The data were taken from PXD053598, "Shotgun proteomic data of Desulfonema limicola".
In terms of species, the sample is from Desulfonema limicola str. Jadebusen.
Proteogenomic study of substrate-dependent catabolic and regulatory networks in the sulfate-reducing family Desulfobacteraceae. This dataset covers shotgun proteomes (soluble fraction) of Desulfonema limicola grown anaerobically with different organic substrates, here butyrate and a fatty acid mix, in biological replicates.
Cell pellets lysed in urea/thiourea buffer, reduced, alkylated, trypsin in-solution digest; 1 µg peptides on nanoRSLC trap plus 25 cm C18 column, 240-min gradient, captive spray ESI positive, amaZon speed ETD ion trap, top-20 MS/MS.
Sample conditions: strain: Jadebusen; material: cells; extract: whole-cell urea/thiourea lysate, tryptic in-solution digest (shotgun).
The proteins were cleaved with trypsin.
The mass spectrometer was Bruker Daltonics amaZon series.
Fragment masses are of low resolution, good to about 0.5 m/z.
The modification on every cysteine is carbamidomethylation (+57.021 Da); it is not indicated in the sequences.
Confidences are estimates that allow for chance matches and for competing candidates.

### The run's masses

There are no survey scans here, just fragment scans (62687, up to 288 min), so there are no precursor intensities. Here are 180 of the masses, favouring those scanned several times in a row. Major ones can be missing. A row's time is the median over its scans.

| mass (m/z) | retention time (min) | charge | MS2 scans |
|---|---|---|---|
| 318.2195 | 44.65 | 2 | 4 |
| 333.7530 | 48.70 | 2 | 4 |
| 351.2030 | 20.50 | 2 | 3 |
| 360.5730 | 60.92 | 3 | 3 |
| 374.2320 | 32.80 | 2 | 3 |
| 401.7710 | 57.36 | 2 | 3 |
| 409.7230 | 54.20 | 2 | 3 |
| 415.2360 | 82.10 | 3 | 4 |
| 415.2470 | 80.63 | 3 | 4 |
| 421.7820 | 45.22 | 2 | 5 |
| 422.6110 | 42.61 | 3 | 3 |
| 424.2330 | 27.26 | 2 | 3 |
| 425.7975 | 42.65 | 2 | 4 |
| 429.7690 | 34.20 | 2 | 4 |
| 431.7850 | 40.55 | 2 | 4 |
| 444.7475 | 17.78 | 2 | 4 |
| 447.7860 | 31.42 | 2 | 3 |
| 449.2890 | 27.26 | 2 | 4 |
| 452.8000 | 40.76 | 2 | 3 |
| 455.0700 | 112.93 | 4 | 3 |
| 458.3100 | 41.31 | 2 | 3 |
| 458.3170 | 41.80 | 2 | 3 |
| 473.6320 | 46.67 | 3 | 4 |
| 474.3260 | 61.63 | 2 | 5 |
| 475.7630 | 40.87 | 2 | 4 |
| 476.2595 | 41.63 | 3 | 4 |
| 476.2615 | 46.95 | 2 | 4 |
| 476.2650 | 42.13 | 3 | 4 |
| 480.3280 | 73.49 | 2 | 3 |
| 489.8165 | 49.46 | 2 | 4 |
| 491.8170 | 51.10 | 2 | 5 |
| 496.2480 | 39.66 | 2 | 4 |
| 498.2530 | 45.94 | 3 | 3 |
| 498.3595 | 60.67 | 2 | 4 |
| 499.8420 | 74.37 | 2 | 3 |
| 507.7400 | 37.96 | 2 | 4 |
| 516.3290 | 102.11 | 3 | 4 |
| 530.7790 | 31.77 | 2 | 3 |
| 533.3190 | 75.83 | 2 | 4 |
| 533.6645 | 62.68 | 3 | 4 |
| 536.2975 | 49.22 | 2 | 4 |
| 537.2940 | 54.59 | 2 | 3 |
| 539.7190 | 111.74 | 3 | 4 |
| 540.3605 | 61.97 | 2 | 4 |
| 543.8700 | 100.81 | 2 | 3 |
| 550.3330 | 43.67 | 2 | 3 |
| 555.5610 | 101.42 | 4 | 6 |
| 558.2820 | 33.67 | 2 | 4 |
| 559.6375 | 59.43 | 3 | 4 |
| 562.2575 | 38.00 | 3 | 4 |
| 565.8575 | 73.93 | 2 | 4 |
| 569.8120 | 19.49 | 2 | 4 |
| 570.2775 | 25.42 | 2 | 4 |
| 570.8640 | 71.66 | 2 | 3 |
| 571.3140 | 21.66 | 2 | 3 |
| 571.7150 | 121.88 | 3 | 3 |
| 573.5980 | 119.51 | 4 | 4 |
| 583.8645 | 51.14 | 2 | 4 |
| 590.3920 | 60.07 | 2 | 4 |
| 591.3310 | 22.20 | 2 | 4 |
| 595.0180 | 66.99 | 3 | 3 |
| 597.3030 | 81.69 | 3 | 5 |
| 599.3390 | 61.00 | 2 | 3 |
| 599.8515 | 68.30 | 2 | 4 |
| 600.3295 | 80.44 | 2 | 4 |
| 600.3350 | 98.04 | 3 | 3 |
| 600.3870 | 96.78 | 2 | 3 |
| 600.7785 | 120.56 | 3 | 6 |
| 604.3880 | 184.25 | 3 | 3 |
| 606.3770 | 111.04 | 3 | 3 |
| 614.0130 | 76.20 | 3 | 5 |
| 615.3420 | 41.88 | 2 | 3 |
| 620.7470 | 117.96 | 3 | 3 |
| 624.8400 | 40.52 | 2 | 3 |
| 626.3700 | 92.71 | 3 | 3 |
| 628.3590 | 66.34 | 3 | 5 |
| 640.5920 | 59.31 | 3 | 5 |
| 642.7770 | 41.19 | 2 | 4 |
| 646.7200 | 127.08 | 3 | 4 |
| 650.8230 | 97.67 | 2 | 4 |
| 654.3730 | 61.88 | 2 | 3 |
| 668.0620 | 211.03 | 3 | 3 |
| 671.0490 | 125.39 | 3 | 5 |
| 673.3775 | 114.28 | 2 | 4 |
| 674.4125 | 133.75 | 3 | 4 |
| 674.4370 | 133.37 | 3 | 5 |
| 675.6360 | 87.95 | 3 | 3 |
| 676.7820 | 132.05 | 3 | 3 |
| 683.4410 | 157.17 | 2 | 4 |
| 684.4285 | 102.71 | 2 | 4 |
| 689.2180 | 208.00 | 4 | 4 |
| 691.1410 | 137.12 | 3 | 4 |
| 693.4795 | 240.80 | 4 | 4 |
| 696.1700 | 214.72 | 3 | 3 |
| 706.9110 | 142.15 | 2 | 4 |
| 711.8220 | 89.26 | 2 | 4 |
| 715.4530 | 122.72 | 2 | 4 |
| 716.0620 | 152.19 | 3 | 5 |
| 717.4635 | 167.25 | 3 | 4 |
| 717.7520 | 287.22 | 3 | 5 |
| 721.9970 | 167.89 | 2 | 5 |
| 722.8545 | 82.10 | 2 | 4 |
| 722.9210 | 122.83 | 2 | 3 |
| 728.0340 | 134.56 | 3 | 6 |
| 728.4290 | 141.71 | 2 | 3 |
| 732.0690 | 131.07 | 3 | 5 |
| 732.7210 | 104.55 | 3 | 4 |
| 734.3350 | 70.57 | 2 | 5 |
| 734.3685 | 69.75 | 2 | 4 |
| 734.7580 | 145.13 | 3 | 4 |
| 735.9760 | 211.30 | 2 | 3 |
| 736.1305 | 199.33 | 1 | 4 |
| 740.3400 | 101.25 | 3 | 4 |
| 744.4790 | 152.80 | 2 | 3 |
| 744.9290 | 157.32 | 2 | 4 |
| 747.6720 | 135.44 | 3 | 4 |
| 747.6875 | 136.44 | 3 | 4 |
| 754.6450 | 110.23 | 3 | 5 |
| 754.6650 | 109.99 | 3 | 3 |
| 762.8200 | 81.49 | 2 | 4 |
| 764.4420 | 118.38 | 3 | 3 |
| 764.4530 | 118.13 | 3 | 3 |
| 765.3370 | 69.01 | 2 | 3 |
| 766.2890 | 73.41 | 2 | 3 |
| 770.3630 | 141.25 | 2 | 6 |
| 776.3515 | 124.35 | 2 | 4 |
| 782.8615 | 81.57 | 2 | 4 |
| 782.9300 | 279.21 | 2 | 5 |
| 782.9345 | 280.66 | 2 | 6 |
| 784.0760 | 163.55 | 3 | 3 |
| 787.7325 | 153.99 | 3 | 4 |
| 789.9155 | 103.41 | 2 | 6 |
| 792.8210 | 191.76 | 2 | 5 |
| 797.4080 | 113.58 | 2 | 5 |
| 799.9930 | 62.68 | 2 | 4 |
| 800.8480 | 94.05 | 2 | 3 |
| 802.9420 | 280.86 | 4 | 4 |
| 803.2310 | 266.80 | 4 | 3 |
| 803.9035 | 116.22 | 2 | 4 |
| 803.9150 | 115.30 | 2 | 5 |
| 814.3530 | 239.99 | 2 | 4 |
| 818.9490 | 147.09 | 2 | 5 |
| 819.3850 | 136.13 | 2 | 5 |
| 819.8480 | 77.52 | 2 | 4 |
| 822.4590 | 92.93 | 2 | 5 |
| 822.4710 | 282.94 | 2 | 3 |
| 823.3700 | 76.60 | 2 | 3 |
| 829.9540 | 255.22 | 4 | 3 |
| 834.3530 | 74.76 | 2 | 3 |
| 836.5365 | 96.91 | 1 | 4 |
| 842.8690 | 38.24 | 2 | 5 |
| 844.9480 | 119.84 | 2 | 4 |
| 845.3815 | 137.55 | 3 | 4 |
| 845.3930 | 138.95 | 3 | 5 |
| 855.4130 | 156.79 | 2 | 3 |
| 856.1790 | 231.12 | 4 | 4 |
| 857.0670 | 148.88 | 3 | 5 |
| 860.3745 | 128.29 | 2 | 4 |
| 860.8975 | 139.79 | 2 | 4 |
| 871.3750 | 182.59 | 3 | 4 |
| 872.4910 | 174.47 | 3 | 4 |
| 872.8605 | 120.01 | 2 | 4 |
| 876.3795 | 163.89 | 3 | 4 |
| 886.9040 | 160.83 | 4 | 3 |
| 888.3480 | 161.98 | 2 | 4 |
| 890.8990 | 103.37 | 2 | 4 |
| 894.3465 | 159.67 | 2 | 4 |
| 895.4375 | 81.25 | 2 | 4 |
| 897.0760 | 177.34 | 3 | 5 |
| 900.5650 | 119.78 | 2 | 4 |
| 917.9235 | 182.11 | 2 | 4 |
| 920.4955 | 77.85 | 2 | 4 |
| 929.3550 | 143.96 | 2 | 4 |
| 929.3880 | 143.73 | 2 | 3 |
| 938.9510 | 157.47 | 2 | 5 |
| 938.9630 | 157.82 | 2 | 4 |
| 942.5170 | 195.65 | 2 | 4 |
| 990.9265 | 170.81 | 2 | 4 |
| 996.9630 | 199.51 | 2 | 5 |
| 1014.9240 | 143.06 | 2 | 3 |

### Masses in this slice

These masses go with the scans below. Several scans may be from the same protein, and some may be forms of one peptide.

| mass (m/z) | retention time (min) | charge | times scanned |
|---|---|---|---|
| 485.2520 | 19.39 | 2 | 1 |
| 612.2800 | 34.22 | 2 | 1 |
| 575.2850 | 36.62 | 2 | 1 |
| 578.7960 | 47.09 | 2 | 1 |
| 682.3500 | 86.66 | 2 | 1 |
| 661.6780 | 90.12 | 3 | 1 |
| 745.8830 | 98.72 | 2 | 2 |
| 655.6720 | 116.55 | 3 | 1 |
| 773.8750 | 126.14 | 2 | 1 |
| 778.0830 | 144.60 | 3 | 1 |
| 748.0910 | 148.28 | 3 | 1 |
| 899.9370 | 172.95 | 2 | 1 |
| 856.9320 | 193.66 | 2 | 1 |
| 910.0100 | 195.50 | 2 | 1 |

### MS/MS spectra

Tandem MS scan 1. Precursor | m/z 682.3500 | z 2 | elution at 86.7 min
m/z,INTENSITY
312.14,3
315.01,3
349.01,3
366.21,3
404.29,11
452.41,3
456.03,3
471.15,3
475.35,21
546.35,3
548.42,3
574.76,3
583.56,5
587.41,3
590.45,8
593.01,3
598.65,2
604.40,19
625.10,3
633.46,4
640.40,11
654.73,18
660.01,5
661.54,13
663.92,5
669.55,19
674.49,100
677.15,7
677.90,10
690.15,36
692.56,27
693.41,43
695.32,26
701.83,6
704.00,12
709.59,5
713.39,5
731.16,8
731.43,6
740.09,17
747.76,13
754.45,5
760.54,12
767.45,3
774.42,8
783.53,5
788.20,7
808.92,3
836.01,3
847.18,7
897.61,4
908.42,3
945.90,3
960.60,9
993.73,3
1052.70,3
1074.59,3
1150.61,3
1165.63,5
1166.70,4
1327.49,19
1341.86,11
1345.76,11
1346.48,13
Leading candidate: VVLDYVAEANDR
Chance of being right: 90%
Other possibilities: none found
Protein: Serine protein kinase (prkA, A0A975B6K1)
Fragment annotation:
y3: 404.29
y4: 475.35
y5: 604.40
y7: 774.42
y9: 1052.70
y10: 1165.63
y10²⁺: 583.56
b5: 590.45
b7: 760.54
b9: 960.60
b10: 1074.59
y5-NH3: 587.41
y10 13C: 1166.70

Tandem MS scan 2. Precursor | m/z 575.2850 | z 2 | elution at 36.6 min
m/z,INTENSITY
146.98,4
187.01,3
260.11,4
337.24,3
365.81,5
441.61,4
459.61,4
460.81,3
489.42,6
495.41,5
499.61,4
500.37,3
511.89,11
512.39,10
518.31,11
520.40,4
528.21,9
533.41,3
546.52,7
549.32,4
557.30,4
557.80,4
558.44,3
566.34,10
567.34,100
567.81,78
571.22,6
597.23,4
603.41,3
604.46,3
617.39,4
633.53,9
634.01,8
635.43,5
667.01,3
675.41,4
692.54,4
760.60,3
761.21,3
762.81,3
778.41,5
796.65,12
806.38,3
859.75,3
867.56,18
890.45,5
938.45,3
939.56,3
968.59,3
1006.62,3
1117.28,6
Leading candidate: NPAAYSGNDLK
Chance of being right: 99%
Other possibilities: none found
Protein: OmpA-like domain-containing protein (dnl_55640, A0A975BDG0)
Fragment annotation:
y4: 489.42
y5: 546.52
y6: 633.53
y7: 796.65
y8: 867.56
y10²⁺: 518.31
b6: 604.46
b9: 890.45
b4-NH3: 337.24
parent-H2O²⁺: 566.34

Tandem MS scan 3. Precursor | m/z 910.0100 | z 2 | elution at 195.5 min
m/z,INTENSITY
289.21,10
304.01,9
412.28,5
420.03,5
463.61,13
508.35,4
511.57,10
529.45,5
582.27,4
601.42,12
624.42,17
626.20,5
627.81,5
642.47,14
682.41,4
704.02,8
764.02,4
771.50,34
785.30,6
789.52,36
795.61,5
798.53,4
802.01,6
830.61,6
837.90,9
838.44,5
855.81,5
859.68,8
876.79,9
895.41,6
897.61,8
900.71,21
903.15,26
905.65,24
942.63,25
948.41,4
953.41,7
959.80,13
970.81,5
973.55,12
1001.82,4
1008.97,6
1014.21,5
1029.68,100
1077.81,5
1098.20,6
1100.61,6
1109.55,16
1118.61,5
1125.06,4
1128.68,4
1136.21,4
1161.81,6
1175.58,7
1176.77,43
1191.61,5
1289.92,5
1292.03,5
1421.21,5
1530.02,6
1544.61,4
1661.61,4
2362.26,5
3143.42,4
Leading candidate: TNVTLIFSPLQALMAAK via the M+1 peak
Chance of being right: 99%
Other possibilities: none found
Protein: Probable transaldolase (fsaA, A0A975BBK4)
Fragment annotation:
y3: 289.21
y9: 942.63
y10: 1029.68
y11: 1176.77
y12: 1289.92
y15²⁺: 802.01
b5: 529.45
b6: 642.47
b7: 789.52
b9: 973.55
b14: 1530.02
b6-H2O: 624.42
b7-H2O: 771.50
parent-H2O²⁺: 900.71

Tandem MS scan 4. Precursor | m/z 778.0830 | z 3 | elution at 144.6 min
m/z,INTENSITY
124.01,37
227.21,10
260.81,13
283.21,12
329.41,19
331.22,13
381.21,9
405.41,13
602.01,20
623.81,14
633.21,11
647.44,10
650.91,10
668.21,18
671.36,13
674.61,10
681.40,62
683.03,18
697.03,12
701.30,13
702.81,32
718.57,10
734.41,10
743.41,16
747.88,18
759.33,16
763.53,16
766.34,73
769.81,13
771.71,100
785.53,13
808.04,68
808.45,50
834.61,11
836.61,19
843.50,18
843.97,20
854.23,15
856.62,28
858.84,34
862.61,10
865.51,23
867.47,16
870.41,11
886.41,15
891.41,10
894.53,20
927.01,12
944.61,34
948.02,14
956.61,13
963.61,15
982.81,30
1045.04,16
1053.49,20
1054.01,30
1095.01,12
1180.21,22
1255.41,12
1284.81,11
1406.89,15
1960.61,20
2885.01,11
Leading candidate: unidentified

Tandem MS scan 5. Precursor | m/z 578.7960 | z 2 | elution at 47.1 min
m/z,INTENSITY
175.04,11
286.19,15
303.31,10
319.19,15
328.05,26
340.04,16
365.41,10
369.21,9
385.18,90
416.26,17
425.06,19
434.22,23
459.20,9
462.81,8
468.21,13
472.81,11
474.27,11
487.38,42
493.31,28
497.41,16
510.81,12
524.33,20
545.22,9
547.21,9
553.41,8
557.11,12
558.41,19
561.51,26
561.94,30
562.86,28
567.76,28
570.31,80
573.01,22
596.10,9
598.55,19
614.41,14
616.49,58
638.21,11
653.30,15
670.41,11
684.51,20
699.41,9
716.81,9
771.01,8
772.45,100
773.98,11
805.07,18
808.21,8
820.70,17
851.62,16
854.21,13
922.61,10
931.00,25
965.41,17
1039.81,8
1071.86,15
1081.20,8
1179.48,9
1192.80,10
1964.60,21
Leading candidate: NGNVGVEAIQR
Chance of being right: 99%
Other possibilities: none found
Protein: Tmc redox complex, cytoplasmic iron-sulfur protein (tmcB, A0A975GIM0)
Fragment annotation:
y1: 175.04
y2: 303.31
y3: 416.26
y4: 487.38
y5: 616.49
y7: 772.45
y9²⁺: 493.31
b4: 385.18
b7: 670.41
b6-NH3: 524.33
b7-NH3: 653.30
b10-NH3: 965.41
b3 or y2-NH3: 286.19

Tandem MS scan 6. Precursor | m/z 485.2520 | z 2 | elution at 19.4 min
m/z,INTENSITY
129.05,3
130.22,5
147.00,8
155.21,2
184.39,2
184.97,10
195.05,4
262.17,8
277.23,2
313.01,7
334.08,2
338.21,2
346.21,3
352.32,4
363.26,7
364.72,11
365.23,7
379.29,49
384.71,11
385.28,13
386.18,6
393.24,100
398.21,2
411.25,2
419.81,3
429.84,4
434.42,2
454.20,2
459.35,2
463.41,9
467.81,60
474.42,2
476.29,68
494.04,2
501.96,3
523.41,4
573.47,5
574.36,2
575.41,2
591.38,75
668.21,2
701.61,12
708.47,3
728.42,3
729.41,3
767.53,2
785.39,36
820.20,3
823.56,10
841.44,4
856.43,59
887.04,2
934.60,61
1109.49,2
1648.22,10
Leading candidate: LAGHPMTDK
Chance of being right: 99%
Other possibilities: none found
Protein: Probable transaldolase (fsaA, A0A975BBK4)
Fragment annotation:
y1: 147.00
y2: 262.17
y3: 363.26
y5: 591.38
y6: 728.42
y6²⁺: 364.72
y7: 785.39
y7²⁺: 393.24
y8: 856.43
b2: 184.97
b4: 379.29
b7: 708.47
b8: 823.56
y1-H2O: 129.05
y1-NH3: 130.22
y3-NH3: 346.21
y8-H2O²⁺: 419.81

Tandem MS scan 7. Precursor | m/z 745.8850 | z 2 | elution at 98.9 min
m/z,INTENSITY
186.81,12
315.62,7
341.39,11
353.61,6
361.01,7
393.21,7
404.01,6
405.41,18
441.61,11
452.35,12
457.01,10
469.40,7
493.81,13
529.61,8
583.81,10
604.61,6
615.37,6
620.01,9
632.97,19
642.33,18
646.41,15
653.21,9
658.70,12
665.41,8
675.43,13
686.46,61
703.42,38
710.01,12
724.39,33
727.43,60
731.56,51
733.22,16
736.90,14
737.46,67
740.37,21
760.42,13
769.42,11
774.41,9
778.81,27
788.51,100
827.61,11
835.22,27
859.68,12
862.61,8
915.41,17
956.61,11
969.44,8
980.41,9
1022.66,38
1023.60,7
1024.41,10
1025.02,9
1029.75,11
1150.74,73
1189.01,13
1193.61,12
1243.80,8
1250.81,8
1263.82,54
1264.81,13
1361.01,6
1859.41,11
Leading candidate: NILGAYAGPATDVTK
Chance of being right: 99%
Other possibilities: none found
Protein: OmpA-like domain-containing protein (dnl_55640, A0A975BDG0)
Fragment annotation:
y7: 731.56
y8: 788.51
y9: 859.68
y10: 1022.66
y12: 1150.74
y13: 1263.82
b3: 341.39
b5: 469.40
b7: 703.42
b8: 760.42
b11: 1029.75
b13: 1243.80
b5-NH3: 452.35
b6-NH3: 615.37
b7-NH3: 686.46
a6: 604.61
parent-H2O²⁺: 736.90
y10 13C: 1023.60
y13 13C: 1264.81

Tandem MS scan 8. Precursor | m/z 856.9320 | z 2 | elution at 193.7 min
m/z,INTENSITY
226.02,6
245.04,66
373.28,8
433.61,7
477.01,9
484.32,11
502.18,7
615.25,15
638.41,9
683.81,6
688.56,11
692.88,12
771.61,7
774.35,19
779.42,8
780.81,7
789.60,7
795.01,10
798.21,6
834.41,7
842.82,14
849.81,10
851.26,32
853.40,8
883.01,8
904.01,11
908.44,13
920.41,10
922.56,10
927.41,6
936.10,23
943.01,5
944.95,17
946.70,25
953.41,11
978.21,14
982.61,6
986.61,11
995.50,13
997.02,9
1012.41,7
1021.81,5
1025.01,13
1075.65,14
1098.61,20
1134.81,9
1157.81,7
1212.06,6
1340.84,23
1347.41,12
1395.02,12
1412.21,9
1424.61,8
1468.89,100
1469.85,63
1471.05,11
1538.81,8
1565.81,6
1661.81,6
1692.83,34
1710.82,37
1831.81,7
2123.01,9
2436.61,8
Leading candidate: FFGDILYEIIEKPE
Chance of being right: 90%
Other possibilities: none found
Protein: Tmc redox complex, cytoplasmic iron-sulfur protein (tmcB, A0A975GIM0)
Fragment annotation:
y2: 245.04
y3: 373.28
y4: 502.18
y5: 615.25
b9: 1098.61
b11: 1340.84
b12: 1468.89
y4-H2O: 484.32
y13-H2O²⁺ or b13-H2O²⁺: 774.35
b12 13C: 1469.85

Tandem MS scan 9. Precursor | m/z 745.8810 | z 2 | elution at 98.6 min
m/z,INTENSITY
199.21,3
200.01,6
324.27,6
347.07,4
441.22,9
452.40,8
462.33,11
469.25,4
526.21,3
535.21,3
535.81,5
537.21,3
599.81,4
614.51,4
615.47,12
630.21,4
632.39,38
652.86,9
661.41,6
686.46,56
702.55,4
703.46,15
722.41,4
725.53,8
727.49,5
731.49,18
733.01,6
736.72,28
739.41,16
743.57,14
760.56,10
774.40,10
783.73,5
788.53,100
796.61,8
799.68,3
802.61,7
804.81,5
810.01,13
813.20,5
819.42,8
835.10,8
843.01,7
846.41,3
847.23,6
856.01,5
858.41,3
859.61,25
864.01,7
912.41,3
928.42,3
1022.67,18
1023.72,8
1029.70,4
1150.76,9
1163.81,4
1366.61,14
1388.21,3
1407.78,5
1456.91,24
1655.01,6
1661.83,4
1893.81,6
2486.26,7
Same precursor as scan 7 and at about the same time. Recurring here: that scan's b7, b8, b11, y7, y8, y9, y10 and y12.
Leading candidate: NILGAYAGPATDVTK
Chance of being right: 99%
Other possibilities: none found
Protein: OmpA-like domain-containing protein (dnl_55640, A0A975BDG0)
Fragment annotation:
y4: 462.33
y7: 731.49
y8: 788.53
y9: 859.61
y10: 1022.67
y12: 1150.76
b5: 469.25
b6: 632.39
b7: 703.46
b8: 760.56
b11: 1029.70
b3-NH3: 324.27
b5-NH3: 452.40
b6-H2O: 614.51
b6-NH3: 615.47
b7-NH3: 686.46
b8-NH3: 743.57
parent-H2O²⁺: 736.72
y10 13C: 1023.72

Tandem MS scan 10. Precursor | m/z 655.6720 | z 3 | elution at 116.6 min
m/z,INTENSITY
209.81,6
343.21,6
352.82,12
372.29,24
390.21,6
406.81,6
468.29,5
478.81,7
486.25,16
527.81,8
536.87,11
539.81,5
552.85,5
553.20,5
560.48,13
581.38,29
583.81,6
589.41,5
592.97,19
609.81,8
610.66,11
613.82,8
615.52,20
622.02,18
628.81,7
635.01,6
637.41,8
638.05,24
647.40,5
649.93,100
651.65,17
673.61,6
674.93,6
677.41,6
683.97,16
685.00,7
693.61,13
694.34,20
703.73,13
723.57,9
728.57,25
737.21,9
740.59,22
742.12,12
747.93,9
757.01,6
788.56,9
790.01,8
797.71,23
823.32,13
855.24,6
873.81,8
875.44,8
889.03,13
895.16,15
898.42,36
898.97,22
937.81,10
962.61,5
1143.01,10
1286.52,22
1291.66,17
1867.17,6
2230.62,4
Leading candidate: VASIDIPVHSASDLGIDAGK
Chance of being right: 99%
Other possibilities: none found
Protein: Electron transfer flavoprotein, subunit beta (etfB1, A0A975B9Z9)
Fragment annotation:
y4: 390.21
y6: 560.48
y7: 673.61
y9: 875.44
y14²⁺: 683.97
y15²⁺: 740.59
y16²⁺: 797.71
y18²⁺: 898.42
b5: 486.25
b12²⁺: 589.41
b14²⁺: 703.73
y4-H2O: 372.29
y14-H2O²⁺: 674.93
y18-H2O²⁺: 889.03
b5-H2O: 468.29
b6-H2O: 581.38
b11-H2O²⁺: 536.87
b13-H2O²⁺: 638.05
b14-H2O²⁺: 694.34
a4: 343.21
y8 or b16²⁺: 788.56
parent-H2O³⁺: 649.93

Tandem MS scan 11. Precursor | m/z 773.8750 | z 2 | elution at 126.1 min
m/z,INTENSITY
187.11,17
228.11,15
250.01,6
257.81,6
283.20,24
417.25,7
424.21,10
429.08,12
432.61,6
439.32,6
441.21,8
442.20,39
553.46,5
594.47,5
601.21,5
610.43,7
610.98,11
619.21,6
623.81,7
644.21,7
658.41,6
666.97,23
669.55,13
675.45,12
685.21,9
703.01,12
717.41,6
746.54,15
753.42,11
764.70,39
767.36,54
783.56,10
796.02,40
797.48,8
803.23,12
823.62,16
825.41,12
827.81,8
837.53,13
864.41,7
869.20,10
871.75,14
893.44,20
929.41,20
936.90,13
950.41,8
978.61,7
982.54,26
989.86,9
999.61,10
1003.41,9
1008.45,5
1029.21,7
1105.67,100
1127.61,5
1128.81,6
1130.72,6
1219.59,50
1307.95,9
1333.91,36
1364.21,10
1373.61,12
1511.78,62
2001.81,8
Leading candidate: TLINPDFAEEIER
Chance of being right: 99%
Other possibilities: none found
Protein: 4Fe-4S ferredoxin iron-sulfur binding domain-containing protein (dnl_49490, A0A975GIH7)
Fragment annotation:
y3: 417.25
y5: 675.45
y6: 746.54
y7: 893.44
y8: 1008.45
y9: 1105.67
y9²⁺: 553.46
y10: 1219.59
y10²⁺: 610.43
y11²⁺: 666.97
b4: 442.20
b10: 1130.72
y10-H2O²⁺: 601.21
b4-H2O: 424.21
b7-H2O: 783.56
a2: 187.11
parent-H2O²⁺: 764.70

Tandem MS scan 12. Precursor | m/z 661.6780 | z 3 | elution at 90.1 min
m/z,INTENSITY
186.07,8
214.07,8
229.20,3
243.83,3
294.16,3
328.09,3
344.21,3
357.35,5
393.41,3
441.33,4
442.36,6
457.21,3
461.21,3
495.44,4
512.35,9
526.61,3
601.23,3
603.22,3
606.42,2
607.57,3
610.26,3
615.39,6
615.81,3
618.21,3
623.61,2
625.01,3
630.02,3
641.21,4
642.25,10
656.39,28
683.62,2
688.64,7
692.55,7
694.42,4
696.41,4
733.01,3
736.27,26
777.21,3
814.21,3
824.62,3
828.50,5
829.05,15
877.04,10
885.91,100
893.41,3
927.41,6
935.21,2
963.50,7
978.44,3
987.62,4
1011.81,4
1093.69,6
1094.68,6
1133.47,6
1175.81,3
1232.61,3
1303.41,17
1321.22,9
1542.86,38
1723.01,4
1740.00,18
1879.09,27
Leading candidate: NVNIAGSSEDKNFSYIPK
Chance of being right: 99%
Other possibilities: none found
Protein: Phosphoserine aminotransferase (serC, A0A975BB75)
Fragment annotation:
y3: 357.35
y13²⁺: 736.27
y14: 1542.86
y15²⁺: 828.50
y16²⁺: 885.91
y17²⁺: 935.21
b2: 214.07
b3: 328.09
b4: 441.33
b5: 512.35
b7: 656.39
b10: 987.62
b12²⁺: 615.39
b15²⁺: 814.21
b16: 1740.00
y9-H2O: 1093.69
b12-H2O²⁺: 606.42

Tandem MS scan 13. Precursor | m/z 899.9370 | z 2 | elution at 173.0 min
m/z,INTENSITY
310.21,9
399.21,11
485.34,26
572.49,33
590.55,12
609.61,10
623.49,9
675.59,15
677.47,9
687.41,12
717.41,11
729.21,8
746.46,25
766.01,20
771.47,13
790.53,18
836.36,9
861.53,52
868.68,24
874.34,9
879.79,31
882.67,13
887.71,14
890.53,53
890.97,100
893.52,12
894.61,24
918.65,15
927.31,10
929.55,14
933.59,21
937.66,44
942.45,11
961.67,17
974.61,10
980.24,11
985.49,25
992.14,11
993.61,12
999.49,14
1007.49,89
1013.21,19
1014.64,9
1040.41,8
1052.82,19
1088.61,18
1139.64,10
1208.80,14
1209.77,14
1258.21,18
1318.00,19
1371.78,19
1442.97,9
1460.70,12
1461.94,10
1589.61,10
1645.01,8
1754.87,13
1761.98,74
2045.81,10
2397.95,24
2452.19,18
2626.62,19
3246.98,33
Leading candidate: AELLYSLFDSSSFYR via the M+1 peak
Chance of being right: 99%
Other possibilities: none found
Protein: Phosphoserine aminotransferase (serC, A0A975BB75)
Fragment annotation:
y3: 485.34
y6: 746.46
y7: 861.53
y11: 1371.78
b5: 590.55
b6: 677.47
b7: 790.53
b8: 937.66
b9: 1052.82
b10: 1139.64
b13: 1460.70
b13-H2O: 1442.97
y4 or b5-H2O: 572.49
y10 or b11-H2O: 1208.80
parent-H2O²⁺: 890.53

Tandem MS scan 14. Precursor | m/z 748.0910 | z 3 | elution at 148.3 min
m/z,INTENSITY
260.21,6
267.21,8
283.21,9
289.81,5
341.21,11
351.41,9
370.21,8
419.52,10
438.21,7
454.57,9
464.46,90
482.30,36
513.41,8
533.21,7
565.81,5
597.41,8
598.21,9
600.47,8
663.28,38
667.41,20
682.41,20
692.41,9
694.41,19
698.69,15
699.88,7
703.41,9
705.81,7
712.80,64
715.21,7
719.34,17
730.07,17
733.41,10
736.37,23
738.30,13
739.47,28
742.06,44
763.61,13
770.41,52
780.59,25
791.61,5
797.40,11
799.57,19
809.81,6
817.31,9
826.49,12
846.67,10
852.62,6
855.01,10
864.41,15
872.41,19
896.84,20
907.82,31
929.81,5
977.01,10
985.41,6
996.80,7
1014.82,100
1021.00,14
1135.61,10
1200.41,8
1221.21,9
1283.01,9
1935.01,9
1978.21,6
Leading candidate: none found

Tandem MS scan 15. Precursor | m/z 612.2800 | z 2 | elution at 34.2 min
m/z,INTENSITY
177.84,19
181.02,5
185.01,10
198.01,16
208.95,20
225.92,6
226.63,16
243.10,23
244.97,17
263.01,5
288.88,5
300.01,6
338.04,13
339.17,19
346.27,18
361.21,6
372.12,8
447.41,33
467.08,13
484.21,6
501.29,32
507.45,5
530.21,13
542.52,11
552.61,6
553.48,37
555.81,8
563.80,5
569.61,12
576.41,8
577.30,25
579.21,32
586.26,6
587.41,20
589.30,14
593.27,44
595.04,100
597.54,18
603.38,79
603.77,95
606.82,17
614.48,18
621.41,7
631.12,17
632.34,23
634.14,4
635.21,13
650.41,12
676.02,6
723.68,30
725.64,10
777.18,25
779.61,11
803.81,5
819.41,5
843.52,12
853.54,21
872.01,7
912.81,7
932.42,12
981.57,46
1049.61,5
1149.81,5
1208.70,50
Leading candidate: NQEEIYTGNR
Chance of being right: 99%
Other possibilities: none found
Protein: UCP028235 (dnl_57830, A0A975BDW4)
Fragment annotation:
y3: 346.27
y4: 447.41
y6: 723.68
y8: 981.57
b2: 243.10
b3: 372.12
b4: 501.29
b5: 614.48
b9: 1049.61
b4-NH3: 484.21
parent-H2O²⁺: 603.77

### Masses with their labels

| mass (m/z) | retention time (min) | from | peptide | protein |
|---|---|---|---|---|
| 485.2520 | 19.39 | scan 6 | LAGHPMTDK | fsaA |
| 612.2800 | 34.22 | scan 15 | NQEEIYTGNR | UCP028235 (A0A975BDW4) |
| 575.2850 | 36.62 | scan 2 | NPAAYSGNDLK | OmpA-like domain-containing protein (A0A975BDG0) |
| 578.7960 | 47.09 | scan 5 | NGNVGVEAIQR | tmcB |
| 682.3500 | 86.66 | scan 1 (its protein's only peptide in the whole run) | VVLDYVAEANDR | prkA (rests on one peptide) |
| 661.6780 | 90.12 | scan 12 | NVNIAGSSEDKNFSYIPK | serC |
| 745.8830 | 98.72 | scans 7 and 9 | NILGAYAGPATDVTK | OmpA-like domain-containing protein (A0A975BDG0) |
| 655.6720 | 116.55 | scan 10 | VASIDIPVHSASDLGIDAGK | etfB1 |
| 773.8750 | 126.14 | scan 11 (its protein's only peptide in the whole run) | TLINPDFAEEIER | 4Fe-4S ferredoxin iron-sulfur binding domain-containing protein (A0A975GIH7) (rests on one peptide) |
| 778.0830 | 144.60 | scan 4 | unassigned | - |
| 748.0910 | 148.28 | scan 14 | unassigned | - |
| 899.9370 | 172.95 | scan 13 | AELLYSLFDSSSFYR via the M+1 peak | serC |
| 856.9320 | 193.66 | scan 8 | FFGDILYEIIEKPE | tmcB |
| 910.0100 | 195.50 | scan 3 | TNVTLIFSPLQALMAAK via the M+1 peak | fsaA |

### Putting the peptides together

- Scans 2, 7 and 9: 2 peptides of OmpA-like domain-containing protein (dnl_55640, A0A975BDG0). These scans cover residues 129-154 of its 321 residues.
- Scans 3 and 6: 2 peptides of Probable transaldolase (fsaA, A0A975BBK4). These scans cover residues 104-120 and 192-200 of its 214 residues.
- Scans 5 and 8: 2 peptides of Tmc redox complex, cytoplasmic iron-sulfur protein (tmcB, A0A975GIM0). These scans cover residues 91-101 and 431-444 of its 444 residues.
- Scans 12 and 13: 2 peptides of Phosphoserine aminotransferase (serC, A0A975BB75). These scans cover residues 118-135 and 273-287 of its 362 residues.